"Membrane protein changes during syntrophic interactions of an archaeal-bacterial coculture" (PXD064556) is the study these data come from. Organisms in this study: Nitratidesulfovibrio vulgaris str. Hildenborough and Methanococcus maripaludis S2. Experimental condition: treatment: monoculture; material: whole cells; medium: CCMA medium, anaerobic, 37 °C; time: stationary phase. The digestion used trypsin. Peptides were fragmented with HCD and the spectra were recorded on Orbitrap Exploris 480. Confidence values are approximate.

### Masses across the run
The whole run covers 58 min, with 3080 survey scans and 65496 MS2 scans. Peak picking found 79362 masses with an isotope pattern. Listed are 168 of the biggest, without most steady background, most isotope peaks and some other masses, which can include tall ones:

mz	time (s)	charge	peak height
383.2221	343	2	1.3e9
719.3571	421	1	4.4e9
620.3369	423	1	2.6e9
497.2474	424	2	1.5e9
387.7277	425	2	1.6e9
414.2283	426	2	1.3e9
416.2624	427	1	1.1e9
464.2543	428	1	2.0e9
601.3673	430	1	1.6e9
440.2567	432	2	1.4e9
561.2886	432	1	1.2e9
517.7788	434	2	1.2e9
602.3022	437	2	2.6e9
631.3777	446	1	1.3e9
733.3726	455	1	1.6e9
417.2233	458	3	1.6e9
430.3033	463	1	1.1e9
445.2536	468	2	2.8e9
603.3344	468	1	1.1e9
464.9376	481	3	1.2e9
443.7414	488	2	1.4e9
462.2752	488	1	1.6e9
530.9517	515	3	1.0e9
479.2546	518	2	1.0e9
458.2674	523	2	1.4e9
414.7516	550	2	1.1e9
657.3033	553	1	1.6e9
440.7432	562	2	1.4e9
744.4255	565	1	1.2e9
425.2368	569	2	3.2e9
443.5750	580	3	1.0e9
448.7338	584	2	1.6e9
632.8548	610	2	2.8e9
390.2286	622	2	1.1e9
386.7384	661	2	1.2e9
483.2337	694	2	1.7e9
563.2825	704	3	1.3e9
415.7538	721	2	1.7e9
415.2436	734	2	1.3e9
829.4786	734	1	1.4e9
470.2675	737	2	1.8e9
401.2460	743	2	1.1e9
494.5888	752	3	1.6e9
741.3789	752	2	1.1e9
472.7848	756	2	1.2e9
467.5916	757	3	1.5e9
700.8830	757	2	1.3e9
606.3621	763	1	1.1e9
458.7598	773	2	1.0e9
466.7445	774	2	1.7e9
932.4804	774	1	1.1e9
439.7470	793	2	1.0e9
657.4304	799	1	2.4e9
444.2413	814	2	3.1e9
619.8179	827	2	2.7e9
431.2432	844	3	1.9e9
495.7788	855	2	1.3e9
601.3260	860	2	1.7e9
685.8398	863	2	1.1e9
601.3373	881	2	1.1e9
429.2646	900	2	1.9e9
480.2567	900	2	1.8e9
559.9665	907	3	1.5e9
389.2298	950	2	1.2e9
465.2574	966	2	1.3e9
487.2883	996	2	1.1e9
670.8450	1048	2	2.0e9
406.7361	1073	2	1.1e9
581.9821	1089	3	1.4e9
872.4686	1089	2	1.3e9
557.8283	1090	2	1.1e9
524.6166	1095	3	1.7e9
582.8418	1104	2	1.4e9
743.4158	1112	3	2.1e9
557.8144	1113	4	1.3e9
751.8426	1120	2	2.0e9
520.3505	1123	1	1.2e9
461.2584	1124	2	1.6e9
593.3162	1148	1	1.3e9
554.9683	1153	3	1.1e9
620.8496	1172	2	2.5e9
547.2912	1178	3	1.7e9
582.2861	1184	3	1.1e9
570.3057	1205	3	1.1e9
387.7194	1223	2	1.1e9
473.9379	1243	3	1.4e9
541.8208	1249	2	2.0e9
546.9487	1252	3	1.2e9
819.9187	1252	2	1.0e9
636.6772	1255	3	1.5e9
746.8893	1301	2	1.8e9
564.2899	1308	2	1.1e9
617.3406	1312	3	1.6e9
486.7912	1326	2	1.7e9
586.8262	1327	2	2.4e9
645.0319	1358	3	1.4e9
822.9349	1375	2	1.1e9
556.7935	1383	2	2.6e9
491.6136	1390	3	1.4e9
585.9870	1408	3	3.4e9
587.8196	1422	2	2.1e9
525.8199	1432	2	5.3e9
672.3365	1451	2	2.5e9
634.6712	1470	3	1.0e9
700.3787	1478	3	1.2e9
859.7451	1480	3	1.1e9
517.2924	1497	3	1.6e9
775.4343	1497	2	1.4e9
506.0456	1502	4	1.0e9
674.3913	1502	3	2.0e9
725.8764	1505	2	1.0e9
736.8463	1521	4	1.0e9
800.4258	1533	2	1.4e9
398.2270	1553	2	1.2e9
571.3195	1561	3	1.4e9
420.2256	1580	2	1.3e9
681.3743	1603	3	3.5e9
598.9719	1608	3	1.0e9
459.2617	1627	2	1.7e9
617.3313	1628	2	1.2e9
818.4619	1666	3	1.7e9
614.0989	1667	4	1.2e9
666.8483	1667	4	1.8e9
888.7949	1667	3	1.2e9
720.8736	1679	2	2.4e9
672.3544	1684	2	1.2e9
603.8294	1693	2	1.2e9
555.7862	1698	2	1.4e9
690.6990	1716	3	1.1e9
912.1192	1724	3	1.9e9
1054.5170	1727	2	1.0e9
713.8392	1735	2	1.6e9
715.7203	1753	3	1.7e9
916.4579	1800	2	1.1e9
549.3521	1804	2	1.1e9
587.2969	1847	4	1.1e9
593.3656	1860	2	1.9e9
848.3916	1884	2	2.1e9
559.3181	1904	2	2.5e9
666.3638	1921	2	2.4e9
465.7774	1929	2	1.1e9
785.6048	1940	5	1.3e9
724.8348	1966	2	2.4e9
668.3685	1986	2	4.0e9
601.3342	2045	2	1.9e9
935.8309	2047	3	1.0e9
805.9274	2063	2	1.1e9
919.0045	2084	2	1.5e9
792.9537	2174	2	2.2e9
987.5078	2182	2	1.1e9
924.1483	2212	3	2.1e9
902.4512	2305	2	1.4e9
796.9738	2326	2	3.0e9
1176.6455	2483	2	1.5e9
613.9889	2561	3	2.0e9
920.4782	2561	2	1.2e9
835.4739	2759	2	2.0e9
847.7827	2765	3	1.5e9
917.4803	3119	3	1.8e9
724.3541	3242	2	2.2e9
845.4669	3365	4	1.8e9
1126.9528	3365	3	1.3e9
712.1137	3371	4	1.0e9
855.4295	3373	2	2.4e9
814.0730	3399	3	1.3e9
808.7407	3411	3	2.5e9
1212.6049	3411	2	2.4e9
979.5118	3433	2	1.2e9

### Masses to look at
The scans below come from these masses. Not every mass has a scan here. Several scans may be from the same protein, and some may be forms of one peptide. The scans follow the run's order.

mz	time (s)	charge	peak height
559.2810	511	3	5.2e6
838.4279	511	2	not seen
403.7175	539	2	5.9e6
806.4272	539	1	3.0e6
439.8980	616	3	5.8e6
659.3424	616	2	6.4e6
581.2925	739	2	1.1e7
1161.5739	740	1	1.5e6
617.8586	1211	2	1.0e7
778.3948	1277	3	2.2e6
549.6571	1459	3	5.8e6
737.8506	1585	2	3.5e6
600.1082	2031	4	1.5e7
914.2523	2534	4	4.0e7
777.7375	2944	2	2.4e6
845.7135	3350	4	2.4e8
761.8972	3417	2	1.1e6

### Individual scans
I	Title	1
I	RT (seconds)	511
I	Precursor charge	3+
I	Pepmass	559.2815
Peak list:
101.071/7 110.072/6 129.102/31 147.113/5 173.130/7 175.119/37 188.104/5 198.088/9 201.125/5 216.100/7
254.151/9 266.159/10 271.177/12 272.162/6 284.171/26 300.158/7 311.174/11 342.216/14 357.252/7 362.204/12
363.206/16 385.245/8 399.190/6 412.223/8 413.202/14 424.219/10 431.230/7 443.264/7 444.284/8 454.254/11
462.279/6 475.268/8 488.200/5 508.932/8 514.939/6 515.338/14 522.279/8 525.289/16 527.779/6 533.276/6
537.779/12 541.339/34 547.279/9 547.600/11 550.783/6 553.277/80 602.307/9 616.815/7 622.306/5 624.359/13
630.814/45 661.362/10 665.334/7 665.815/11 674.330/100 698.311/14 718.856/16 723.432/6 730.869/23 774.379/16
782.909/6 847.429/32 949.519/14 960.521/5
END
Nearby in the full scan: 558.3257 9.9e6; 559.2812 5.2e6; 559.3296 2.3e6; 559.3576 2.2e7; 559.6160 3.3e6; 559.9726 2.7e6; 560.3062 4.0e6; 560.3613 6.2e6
Peptide call: QSISGENIGEKRKDD
Estimated probability: 0.99
Explained peaks: y12^2 674.33; precursor-H2O^3 553.28; y11^2 630.81; y7 847.43; y13^2 730.87; y14^2 774.38; b7-H2O 698.31; y9^2 537.78; y12-NH3^2 665.82; b3-H2O 311.17; y7^2 424.22; y5 661.36; y10^2 602.31; b2-H2O 198.09; a1 101.07; internal-IGE 300.16; internal-SI-CO 173.13; y12-H2O^2 665.33; b2 216.10; y4 533.28; b4-NH3 399.19; y11-NH3^2 622.31; y8 960.52; a2 188.10; internal-SI 201.13
Looks chimeric with: IKDEKDPEVVAHAAR (3+, m/z 559.97): y1 175.12; y4 454.25; y5 525.29; y6 624.36; y7 723.43; y9 949.52

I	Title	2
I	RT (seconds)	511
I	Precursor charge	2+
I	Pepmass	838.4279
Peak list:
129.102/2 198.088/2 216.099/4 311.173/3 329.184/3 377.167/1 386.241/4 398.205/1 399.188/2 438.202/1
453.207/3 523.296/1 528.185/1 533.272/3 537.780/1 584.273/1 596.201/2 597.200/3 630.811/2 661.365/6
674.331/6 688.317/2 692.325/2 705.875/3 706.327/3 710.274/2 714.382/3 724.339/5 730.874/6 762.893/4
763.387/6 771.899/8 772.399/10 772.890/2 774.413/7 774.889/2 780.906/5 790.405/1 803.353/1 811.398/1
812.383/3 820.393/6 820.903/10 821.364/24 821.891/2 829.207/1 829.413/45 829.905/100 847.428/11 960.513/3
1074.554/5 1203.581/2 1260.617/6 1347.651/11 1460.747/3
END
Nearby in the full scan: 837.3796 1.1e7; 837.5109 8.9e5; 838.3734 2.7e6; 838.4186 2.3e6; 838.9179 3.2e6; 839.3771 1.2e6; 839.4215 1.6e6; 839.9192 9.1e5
The same neutral mass as scan 1, at another charge and at about the same time. Shared peaks include scan 1's y4, y5, y7, y8, y9^2, y11^2, y12^2 and y13^2.
Peptide call: QSISGENIGEKRKDD
Estimated probability: 0.90
Explained peaks: precursor-NH3^2 829.91; b8 829.41; y7 847.43; y12 1347.65; y6-H2O 772.40; b14^2 771.90; y11 1260.62; y5 661.37; y13^2 730.87; b14-NH3^2 763.39; y12^2 674.33; y9 1074.55; b14-H2O^2 762.89; b2 216.10; b3-H2O 311.17; b8-NH3 812.38; y8 960.51; y13 1460.75; b3 329.18; y4 533.27; b13^2 714.38; b13-NH3^2 705.88; b2-H2O 198.09; b4-NH3 399.19; y11^2 630.81; y10 1203.58; y3 377.17; b6-H2O 584.27; y9^2 537.78; y6 790.41; b4-H2O 398.21; b8-H2O 811.40

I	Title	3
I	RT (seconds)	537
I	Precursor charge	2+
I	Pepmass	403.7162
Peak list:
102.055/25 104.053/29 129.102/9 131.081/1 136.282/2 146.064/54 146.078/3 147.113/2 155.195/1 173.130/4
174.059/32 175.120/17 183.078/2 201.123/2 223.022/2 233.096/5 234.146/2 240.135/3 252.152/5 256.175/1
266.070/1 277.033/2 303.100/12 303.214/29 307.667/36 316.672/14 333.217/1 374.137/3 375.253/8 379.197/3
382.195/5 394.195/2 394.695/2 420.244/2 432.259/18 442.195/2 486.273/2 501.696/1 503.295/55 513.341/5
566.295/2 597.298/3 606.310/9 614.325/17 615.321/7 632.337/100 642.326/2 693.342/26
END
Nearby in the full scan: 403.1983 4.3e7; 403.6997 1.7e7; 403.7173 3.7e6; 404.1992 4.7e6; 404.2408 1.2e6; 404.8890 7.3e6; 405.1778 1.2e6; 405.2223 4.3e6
Peptide call: ISADSVSK
Estimated probability: 0.90
Explained peaks: y7 693.34; y6 606.31; y1-H2O 129.10; a2 173.13; y4 420.24; y1 147.11; b2 201.12; y2 234.15; y3 333.22

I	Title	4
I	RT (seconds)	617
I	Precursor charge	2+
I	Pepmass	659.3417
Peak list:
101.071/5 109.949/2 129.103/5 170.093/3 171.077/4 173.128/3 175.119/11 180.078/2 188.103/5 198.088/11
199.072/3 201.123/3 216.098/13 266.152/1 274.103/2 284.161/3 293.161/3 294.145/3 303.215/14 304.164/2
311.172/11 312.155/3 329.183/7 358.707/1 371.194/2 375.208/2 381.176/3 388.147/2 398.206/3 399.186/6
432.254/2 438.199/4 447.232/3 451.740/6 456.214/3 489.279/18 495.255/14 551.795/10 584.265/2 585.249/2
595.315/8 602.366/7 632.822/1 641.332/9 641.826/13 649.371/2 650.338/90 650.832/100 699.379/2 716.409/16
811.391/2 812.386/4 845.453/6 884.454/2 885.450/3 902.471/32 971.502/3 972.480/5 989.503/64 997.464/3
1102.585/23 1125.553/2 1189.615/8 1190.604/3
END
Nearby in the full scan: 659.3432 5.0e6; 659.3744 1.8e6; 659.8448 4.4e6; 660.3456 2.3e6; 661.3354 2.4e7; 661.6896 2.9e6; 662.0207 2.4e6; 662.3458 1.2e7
Compared with scan 1, this peptide measures about 358.15 Da lighter. The peaks in common include that scan's b2. Moved by the same mass, divided by the ion's charge: scan 1's y4 to 175.12 (y1 here), y5 to 303.22 (y2 here), y7 to 489.28 (y4 here), y8 to 602.37 (y5 here), y9^2 to 358.71 (y6^2 here).
Peptide call: QSISGENIGEKR
Estimated probability: 0.99
Explained peaks: precursor-NH3^2 650.83; precursor-H2O^2 650.34; y9 989.50; y8 902.47; y10 1102.59; y4 489.28; y6 716.41; y2 303.22; y9^2 495.26; b2 216.10; y1 175.12; b3-H2O 311.17; b2-H2O 198.09; y10^2 551.80; y11 1189.62; y11^2 595.32; b3 329.18; y5 602.37; y7 845.45; b4-NH3 399.19; y8^2 451.74; a1 101.07; a2 188.10; y9-NH3 972.48; b8-NH3 812.39; y9-H2O 971.50; b3-NH3 312.16; b10-H2O 997.46; y8-NH3 885.45; b4-H2O 398.21; internal-SI-CO 173.13; b5-NH3 456.21; internal-SI 201.12; b2-NH3 199.07; internal-SGE 274.10; b6-H2O 584.27; b6-NH3 585.25; y3 432.25; y6-NH3 699.38; y8-H2O 884.45; internal-SGEN 388.15; b11-H2O 1125.55; b8-H2O 811.39; y6^2 358.71

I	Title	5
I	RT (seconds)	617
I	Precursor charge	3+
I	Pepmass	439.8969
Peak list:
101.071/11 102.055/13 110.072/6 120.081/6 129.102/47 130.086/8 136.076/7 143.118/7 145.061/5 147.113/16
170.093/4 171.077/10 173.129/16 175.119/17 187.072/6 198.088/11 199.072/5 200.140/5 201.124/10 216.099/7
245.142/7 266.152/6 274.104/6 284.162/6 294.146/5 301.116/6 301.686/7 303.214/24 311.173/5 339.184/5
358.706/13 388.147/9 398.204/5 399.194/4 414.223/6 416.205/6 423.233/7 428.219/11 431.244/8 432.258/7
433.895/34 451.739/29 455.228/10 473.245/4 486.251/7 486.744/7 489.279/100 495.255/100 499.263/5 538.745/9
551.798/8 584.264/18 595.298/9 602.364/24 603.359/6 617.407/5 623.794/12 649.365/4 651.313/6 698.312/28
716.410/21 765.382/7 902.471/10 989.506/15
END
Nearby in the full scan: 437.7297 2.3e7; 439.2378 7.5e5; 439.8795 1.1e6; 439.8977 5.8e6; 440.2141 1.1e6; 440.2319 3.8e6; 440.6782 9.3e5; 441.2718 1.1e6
The same neutral mass as scan 4, in a different charge state and at about the same time. Recurring here: scan 4's y5, y6, y6^2, y8, y8^2, y9, y9^2 and y10^2.
Peptide call: QSISGENIGEKR
Estimated probability: 0.99
Explained peaks: y4 489.28; y9^2 495.26; precursor-H2O^3 433.90; y8^2 451.74; b7-H2O 698.31; y5 602.36; y2 303.21; y6 716.41; b6-H2O 584.26; y1 175.12; internal-SI-CO 173.13; y9 989.51; immonium E 102.06; y6^2 358.71; a1 101.07; b2-H2O 198.09; y8 902.47; internal-SI 201.12; b5-H2O 455.23; internal-SGEN 388.15; y10^2 551.80; y9-H2O^2 486.25; y5^2 301.69; y9-NH3^2 486.74; y4^2 245.14; y7^2 423.23; y3 432.26; b2 216.10; internal-GE 187.07; internal-SGE 274.10; internal-GEN 301.12; y7-H2O^2 414.22; b2-NH3 199.07; b3-H2O 311.17; internal-SG 145.06; b4-H2O 398.20

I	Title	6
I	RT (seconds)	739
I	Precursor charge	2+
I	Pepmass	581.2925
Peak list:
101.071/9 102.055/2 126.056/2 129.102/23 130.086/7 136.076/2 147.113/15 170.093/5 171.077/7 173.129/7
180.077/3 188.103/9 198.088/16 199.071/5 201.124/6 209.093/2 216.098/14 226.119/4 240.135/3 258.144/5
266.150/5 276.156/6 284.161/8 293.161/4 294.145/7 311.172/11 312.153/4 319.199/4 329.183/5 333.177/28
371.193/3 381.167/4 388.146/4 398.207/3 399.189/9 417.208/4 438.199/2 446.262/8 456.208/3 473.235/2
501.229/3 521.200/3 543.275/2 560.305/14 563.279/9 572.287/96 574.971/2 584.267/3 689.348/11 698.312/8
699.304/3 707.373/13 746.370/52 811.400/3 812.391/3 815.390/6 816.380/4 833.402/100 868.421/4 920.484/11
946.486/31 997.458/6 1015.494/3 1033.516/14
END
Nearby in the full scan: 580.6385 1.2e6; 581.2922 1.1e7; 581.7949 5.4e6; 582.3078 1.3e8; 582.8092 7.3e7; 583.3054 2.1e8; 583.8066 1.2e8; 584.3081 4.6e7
Relative to scan 4, this peptide measures about 156.10 Da lighter. The peaks in common include scan 4's b2 and b3. Moved by the same mass: scan 4's y2 to 147.11 (y1 here), y3 to 276.16 (y2 here), y4 to 333.18 (y3 here), y5 to 446.26 (y4 here), y6 to 560.31 (y5 here).
Peptide call: QSISGENIGEK
Estimated probability: 0.99
Explained peaks: y8 833.40; precursor-H2O^2 572.29; y7 746.37; y9 946.49; y3 333.18; y1-H2O 129.10; b2-H2O 198.09; y1 147.11; y5 560.31; b2 216.10; y10 1033.52; b3-H2O 311.17; y6 689.35; a2 188.10; a1 101.07; b4-NH3 399.19; y4 446.26; b7-H2O 698.31; y1-NH3 130.09; internal-SI-CO 173.13; y2 276.16; y8-H2O 815.39; internal-SI 201.12; b10-H2O 997.46; b3 329.18; b2-NH3 199.07; y2-H2O 258.14; b3-NH3 312.15; b9-H2O 868.42; y8-NH3 816.38; y8^2 417.21; internal-SGEN 388.15; b6-H2O 584.27; b8-H2O 811.40; b4-H2O 398.21; b5-NH3 456.21; immonium E 102.06; y5-NH3 543.28; b5 473.24

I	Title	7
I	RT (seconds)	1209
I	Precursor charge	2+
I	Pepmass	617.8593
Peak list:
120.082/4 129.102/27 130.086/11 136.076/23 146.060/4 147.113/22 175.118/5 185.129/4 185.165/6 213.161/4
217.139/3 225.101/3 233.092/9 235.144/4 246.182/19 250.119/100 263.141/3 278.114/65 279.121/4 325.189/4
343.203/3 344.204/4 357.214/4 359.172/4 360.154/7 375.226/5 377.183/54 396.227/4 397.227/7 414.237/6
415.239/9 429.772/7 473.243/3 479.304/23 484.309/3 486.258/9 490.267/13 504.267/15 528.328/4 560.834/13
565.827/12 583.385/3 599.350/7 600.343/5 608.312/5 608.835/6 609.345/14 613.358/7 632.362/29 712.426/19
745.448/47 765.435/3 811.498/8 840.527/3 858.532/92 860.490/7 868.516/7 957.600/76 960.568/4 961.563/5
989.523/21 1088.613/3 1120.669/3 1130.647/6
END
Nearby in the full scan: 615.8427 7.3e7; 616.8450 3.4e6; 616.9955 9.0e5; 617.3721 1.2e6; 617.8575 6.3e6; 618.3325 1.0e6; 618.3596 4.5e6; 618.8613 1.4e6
Peptide call: NYVLLKEEVK
Estimated probability: 0.99
Explained peaks: a2 250.12; y7 858.53; y8 957.60; b2 278.11; b3 377.18; y6 745.45; y5 632.36; y1-H2O 129.10; y8^2 479.30; immonium Y 136.08; y1 147.11; y2 246.18; y4 504.27; precursor-NH3^2 609.35; y9^2 560.83; b4 490.27; y1-NH3 130.09; y4-H2O 486.26; b7 860.49; b3-NH3 360.15; y7^2 429.77; internal-VL-CO 185.17; y3 375.23; internal-YV-CO 235.14; y3-H2O 357.21; internal-VL 213.16; b3-H2O 359.17; b4-NH3 473.24; internal-YV 263.14; y9 1120.67; y7-H2O 840.53

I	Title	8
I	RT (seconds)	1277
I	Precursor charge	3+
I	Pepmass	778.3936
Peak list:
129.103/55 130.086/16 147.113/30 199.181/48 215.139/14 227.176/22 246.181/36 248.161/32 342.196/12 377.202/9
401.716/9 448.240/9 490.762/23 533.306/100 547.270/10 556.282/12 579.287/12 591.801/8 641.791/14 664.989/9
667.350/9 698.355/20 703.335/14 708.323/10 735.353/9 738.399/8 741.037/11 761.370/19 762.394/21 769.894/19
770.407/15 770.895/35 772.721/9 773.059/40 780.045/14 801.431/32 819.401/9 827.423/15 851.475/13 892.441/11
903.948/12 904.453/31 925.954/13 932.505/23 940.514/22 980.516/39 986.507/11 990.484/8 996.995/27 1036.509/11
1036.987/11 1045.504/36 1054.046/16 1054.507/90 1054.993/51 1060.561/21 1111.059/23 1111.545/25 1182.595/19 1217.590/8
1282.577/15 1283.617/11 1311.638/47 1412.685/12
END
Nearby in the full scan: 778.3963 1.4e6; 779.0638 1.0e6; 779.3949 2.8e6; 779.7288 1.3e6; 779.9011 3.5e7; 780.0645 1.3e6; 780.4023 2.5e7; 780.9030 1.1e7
Peptide call: ILDGQGGGHAEAAGLNAPWNKEK
Estimated probability: 0.90
Explained peaks: y1-H2O 129.10; a2 199.18; y6 801.43; y1 147.11; b2 227.18; b8 698.36; y1-NH3 130.09; y18^2 903.95; y8 986.51; precursor-NH3^3 772.72

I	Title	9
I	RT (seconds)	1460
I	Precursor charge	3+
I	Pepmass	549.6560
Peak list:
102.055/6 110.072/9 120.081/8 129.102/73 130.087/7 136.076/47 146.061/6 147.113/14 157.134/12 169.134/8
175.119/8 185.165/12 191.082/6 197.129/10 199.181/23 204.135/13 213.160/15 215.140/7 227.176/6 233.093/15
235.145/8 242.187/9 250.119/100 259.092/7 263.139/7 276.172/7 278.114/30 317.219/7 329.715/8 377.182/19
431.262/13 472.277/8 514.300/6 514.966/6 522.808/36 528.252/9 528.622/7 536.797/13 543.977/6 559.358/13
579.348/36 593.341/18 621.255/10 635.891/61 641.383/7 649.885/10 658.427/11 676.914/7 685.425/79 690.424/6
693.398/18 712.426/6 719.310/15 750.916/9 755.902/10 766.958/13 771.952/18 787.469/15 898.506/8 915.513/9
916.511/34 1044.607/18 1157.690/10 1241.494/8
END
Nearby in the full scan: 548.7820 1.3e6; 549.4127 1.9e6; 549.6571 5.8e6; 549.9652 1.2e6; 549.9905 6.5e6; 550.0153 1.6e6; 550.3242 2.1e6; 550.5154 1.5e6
Relative to scan 7, the neutral mass is about 412.24 Da heavier. Shared peaks include scan 7's b2, b3 and y1. Shifted by that mass: scan 7's y2 to 658.43 (y6 here), y3 to 787.47 (y7 here), y4 to 916.51 (y8 here), y5 to 1044.61 (y9 here), y6 to 1157.69 (y10 here).
Peptide call: NYVLLKEEVKNLGK
Estimated probability: 0.99
Explained peaks: a2 250.12; y12^2 685.43; y1-H2O 129.10; y11^2 635.89; immonium Y 136.08; y10^2 579.35; y9^2 522.81; y8 916.51; b2 278.11; internal-LL-CO 199.18; b3 377.18; y9 1044.61; y7 787.47; internal-VL 213.16; y1 147.11; y2 204.14; y4 431.26; y13^2 766.96; y5 559.36; internal-VL-CO 185.17; y6 658.43; y10 1157.69; internal-LK 242.19; internal-YV-CO 235.15; y8-H2O 898.51; y6^2 329.72; y3 317.22; internal-EE 259.09; y1-NH3 130.09; y12-NH3^2 676.91; internal-YV 263.14; precursor-NH3^3 543.98; internal-LL 227.18; immonium E 102.06

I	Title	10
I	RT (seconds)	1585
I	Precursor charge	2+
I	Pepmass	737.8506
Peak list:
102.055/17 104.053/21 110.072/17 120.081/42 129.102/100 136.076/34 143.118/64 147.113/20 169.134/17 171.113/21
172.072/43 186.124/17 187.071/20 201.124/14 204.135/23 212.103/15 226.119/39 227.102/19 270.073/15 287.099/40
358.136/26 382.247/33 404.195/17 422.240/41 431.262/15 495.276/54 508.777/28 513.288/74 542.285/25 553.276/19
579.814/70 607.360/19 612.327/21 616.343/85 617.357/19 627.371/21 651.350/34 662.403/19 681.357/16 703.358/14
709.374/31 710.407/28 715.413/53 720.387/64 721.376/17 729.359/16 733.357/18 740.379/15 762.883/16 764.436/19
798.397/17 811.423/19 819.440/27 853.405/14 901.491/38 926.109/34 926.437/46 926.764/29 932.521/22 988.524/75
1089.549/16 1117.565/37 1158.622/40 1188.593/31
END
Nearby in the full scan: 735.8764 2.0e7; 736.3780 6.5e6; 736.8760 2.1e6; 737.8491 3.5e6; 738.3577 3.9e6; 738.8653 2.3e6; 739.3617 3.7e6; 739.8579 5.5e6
Peptide call: none found

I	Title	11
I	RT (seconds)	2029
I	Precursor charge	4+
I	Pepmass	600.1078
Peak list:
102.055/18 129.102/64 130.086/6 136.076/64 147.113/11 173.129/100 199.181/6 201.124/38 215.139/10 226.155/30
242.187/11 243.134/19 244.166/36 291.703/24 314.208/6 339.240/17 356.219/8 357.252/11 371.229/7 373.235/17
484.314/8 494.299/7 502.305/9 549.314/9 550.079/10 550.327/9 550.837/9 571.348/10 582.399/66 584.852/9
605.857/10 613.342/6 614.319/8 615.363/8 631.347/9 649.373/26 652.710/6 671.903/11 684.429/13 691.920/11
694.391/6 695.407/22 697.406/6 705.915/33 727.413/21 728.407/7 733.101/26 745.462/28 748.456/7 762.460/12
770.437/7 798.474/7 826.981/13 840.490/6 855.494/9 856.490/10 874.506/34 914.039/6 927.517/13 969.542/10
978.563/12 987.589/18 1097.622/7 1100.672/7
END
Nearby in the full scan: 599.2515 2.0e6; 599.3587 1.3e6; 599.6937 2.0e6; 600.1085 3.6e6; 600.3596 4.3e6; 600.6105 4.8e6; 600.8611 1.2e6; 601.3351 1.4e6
Peptide call: SILKELNEKIEIIEYPKLPK
Estimated probability: 0.99
Explained peaks: a2 173.13; y5 582.40; y1-H2O 129.10; immonium Y 136.08; b2 201.12; y2 244.17; y7 874.51; b12^2 705.92; y2-H2O 226.16; y6 745.46; y18^3 733.10; b11^2 649.37; y5^2 291.70; y17^3 695.41; internal-EL 243.13; immonium E 102.06; y8 987.59; y6^2 373.24; y3-H2O 339.24; b14^2 826.98; b6 684.43; b8 927.52; b13^2 762.46; y16^2 978.56; y1 147.11; y3 357.25; y11^2 671.90; internal-LK 242.19; y7-H2O 856.49; internal-EL-CO 215.14; b5 571.35; y18^4 550.08; y18^4+i 550.33; b10^2 584.85; y9^2 550.84; internal-YPKL 502.31; internal-IEI 356.22; y10^2 615.36; internal-ILKE 484.31; y8^2 494.30; y9 1100.67; internal-LKE 371.23; b7 798.47; y16^3 652.71; b3 314.21; y1-NH3 130.09; b12-NH3^2 697.41; y15^2 914.04

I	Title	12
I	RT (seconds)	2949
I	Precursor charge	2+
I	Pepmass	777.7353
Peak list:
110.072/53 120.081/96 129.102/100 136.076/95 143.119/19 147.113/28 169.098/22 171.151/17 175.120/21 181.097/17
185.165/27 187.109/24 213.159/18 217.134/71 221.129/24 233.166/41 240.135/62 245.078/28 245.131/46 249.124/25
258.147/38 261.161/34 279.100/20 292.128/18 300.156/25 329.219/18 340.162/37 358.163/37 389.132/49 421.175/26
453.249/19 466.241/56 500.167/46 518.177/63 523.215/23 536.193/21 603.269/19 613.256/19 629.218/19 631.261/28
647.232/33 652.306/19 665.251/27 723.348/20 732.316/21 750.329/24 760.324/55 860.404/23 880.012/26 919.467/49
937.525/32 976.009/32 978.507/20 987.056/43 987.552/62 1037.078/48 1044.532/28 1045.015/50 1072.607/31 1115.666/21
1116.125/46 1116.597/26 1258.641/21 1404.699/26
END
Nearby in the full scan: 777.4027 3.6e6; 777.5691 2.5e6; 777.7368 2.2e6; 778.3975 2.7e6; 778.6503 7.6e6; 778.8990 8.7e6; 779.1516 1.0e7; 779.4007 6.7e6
Peptide call: none found

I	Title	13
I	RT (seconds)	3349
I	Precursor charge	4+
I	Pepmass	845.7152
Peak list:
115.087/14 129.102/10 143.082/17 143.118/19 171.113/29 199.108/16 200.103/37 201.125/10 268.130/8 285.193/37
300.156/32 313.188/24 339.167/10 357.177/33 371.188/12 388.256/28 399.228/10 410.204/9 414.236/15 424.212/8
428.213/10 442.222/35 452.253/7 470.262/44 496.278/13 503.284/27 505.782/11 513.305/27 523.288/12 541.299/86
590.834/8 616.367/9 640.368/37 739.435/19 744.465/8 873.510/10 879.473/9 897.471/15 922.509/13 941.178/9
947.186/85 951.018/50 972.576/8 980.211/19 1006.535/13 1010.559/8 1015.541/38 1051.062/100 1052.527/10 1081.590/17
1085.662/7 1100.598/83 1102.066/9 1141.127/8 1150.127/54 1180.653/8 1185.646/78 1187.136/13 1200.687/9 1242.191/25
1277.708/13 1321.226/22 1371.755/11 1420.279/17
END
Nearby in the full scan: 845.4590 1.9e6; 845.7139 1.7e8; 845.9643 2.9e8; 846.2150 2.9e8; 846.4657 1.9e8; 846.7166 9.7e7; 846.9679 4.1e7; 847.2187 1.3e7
Peptide call: not identified
Some peaks fit a peptide that may have been co-isolated: AAGLEVPTSAIAVVAEGSADELKDLVEKLNGLKA (4+, m/z 845.47): b2 143.08; b3 200.10; b4 313.19; y4 388.26; b6 541.30; b10 897.47; b12 1081.59; b13 1180.65

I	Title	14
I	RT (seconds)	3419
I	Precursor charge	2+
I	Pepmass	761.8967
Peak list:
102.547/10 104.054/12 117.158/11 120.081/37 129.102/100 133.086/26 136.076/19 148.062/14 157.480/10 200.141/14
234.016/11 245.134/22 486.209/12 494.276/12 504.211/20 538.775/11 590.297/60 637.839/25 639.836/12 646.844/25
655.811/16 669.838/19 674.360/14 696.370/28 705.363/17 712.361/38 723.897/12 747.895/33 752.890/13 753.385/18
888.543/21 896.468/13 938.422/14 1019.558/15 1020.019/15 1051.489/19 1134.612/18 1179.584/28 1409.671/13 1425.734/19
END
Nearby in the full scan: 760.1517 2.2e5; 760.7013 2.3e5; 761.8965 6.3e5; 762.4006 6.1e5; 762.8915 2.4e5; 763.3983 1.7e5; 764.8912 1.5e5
Peptide call: not identified

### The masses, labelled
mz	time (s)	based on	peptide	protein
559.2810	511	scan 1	QSISGENIGEKRKDD	ehaP
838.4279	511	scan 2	QSISGENIGEKRKDD	ehaP
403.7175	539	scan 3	ISADSVSK	NanoRNase/pAp phosphatase (C-di-AMP/oligoRNAs hydrolase) (Q6M0M6)
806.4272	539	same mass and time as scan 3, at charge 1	ISADSVSK	NanoRNase/pAp phosphatase (C-di-AMP/oligoRNAs hydrolase) (Q6M0M6)
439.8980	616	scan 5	QSISGENIGEKR	ehaP
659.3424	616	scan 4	QSISGENIGEKR	ehaP
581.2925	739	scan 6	QSISGENIGEK	ehaP
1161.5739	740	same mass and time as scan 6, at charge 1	QSISGENIGEK	ehaP
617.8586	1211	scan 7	NYVLLKEEVK	ehaP
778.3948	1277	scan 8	ILDGQGGGHAEAAGLNAPWNKEK	NanoRNase/pAp phosphatase (C-di-AMP/oligoRNAs hydrolase) (Q6M0M6)
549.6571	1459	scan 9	NYVLLKEEVKNLGK	ehaP
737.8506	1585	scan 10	no label	-
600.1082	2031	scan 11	SILKELNEKIEIIEYPKLPK	NanoRNase/pAp phosphatase (C-di-AMP/oligoRNAs hydrolase) (Q6M0M6)
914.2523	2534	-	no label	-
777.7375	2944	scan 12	no label	-
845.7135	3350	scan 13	no label	-
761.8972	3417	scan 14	no label	-

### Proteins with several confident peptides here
- Scans 1, 2, 4, 5, 6, 7 and 9: 5 peptides of Polyferredoxin (ehaP, Q6LX89). These scans cover residues 365-393 of its 393 residues.
- Scans 3, 8 and 11: 3 peptides of NanoRNase/pAp phosphatase (C-di-AMP/oligoRNAs hydrolase) (MMP0244, Q6M0M6). These scans cover residues 55-62, 66-85 and 289-311 of its 338 residues.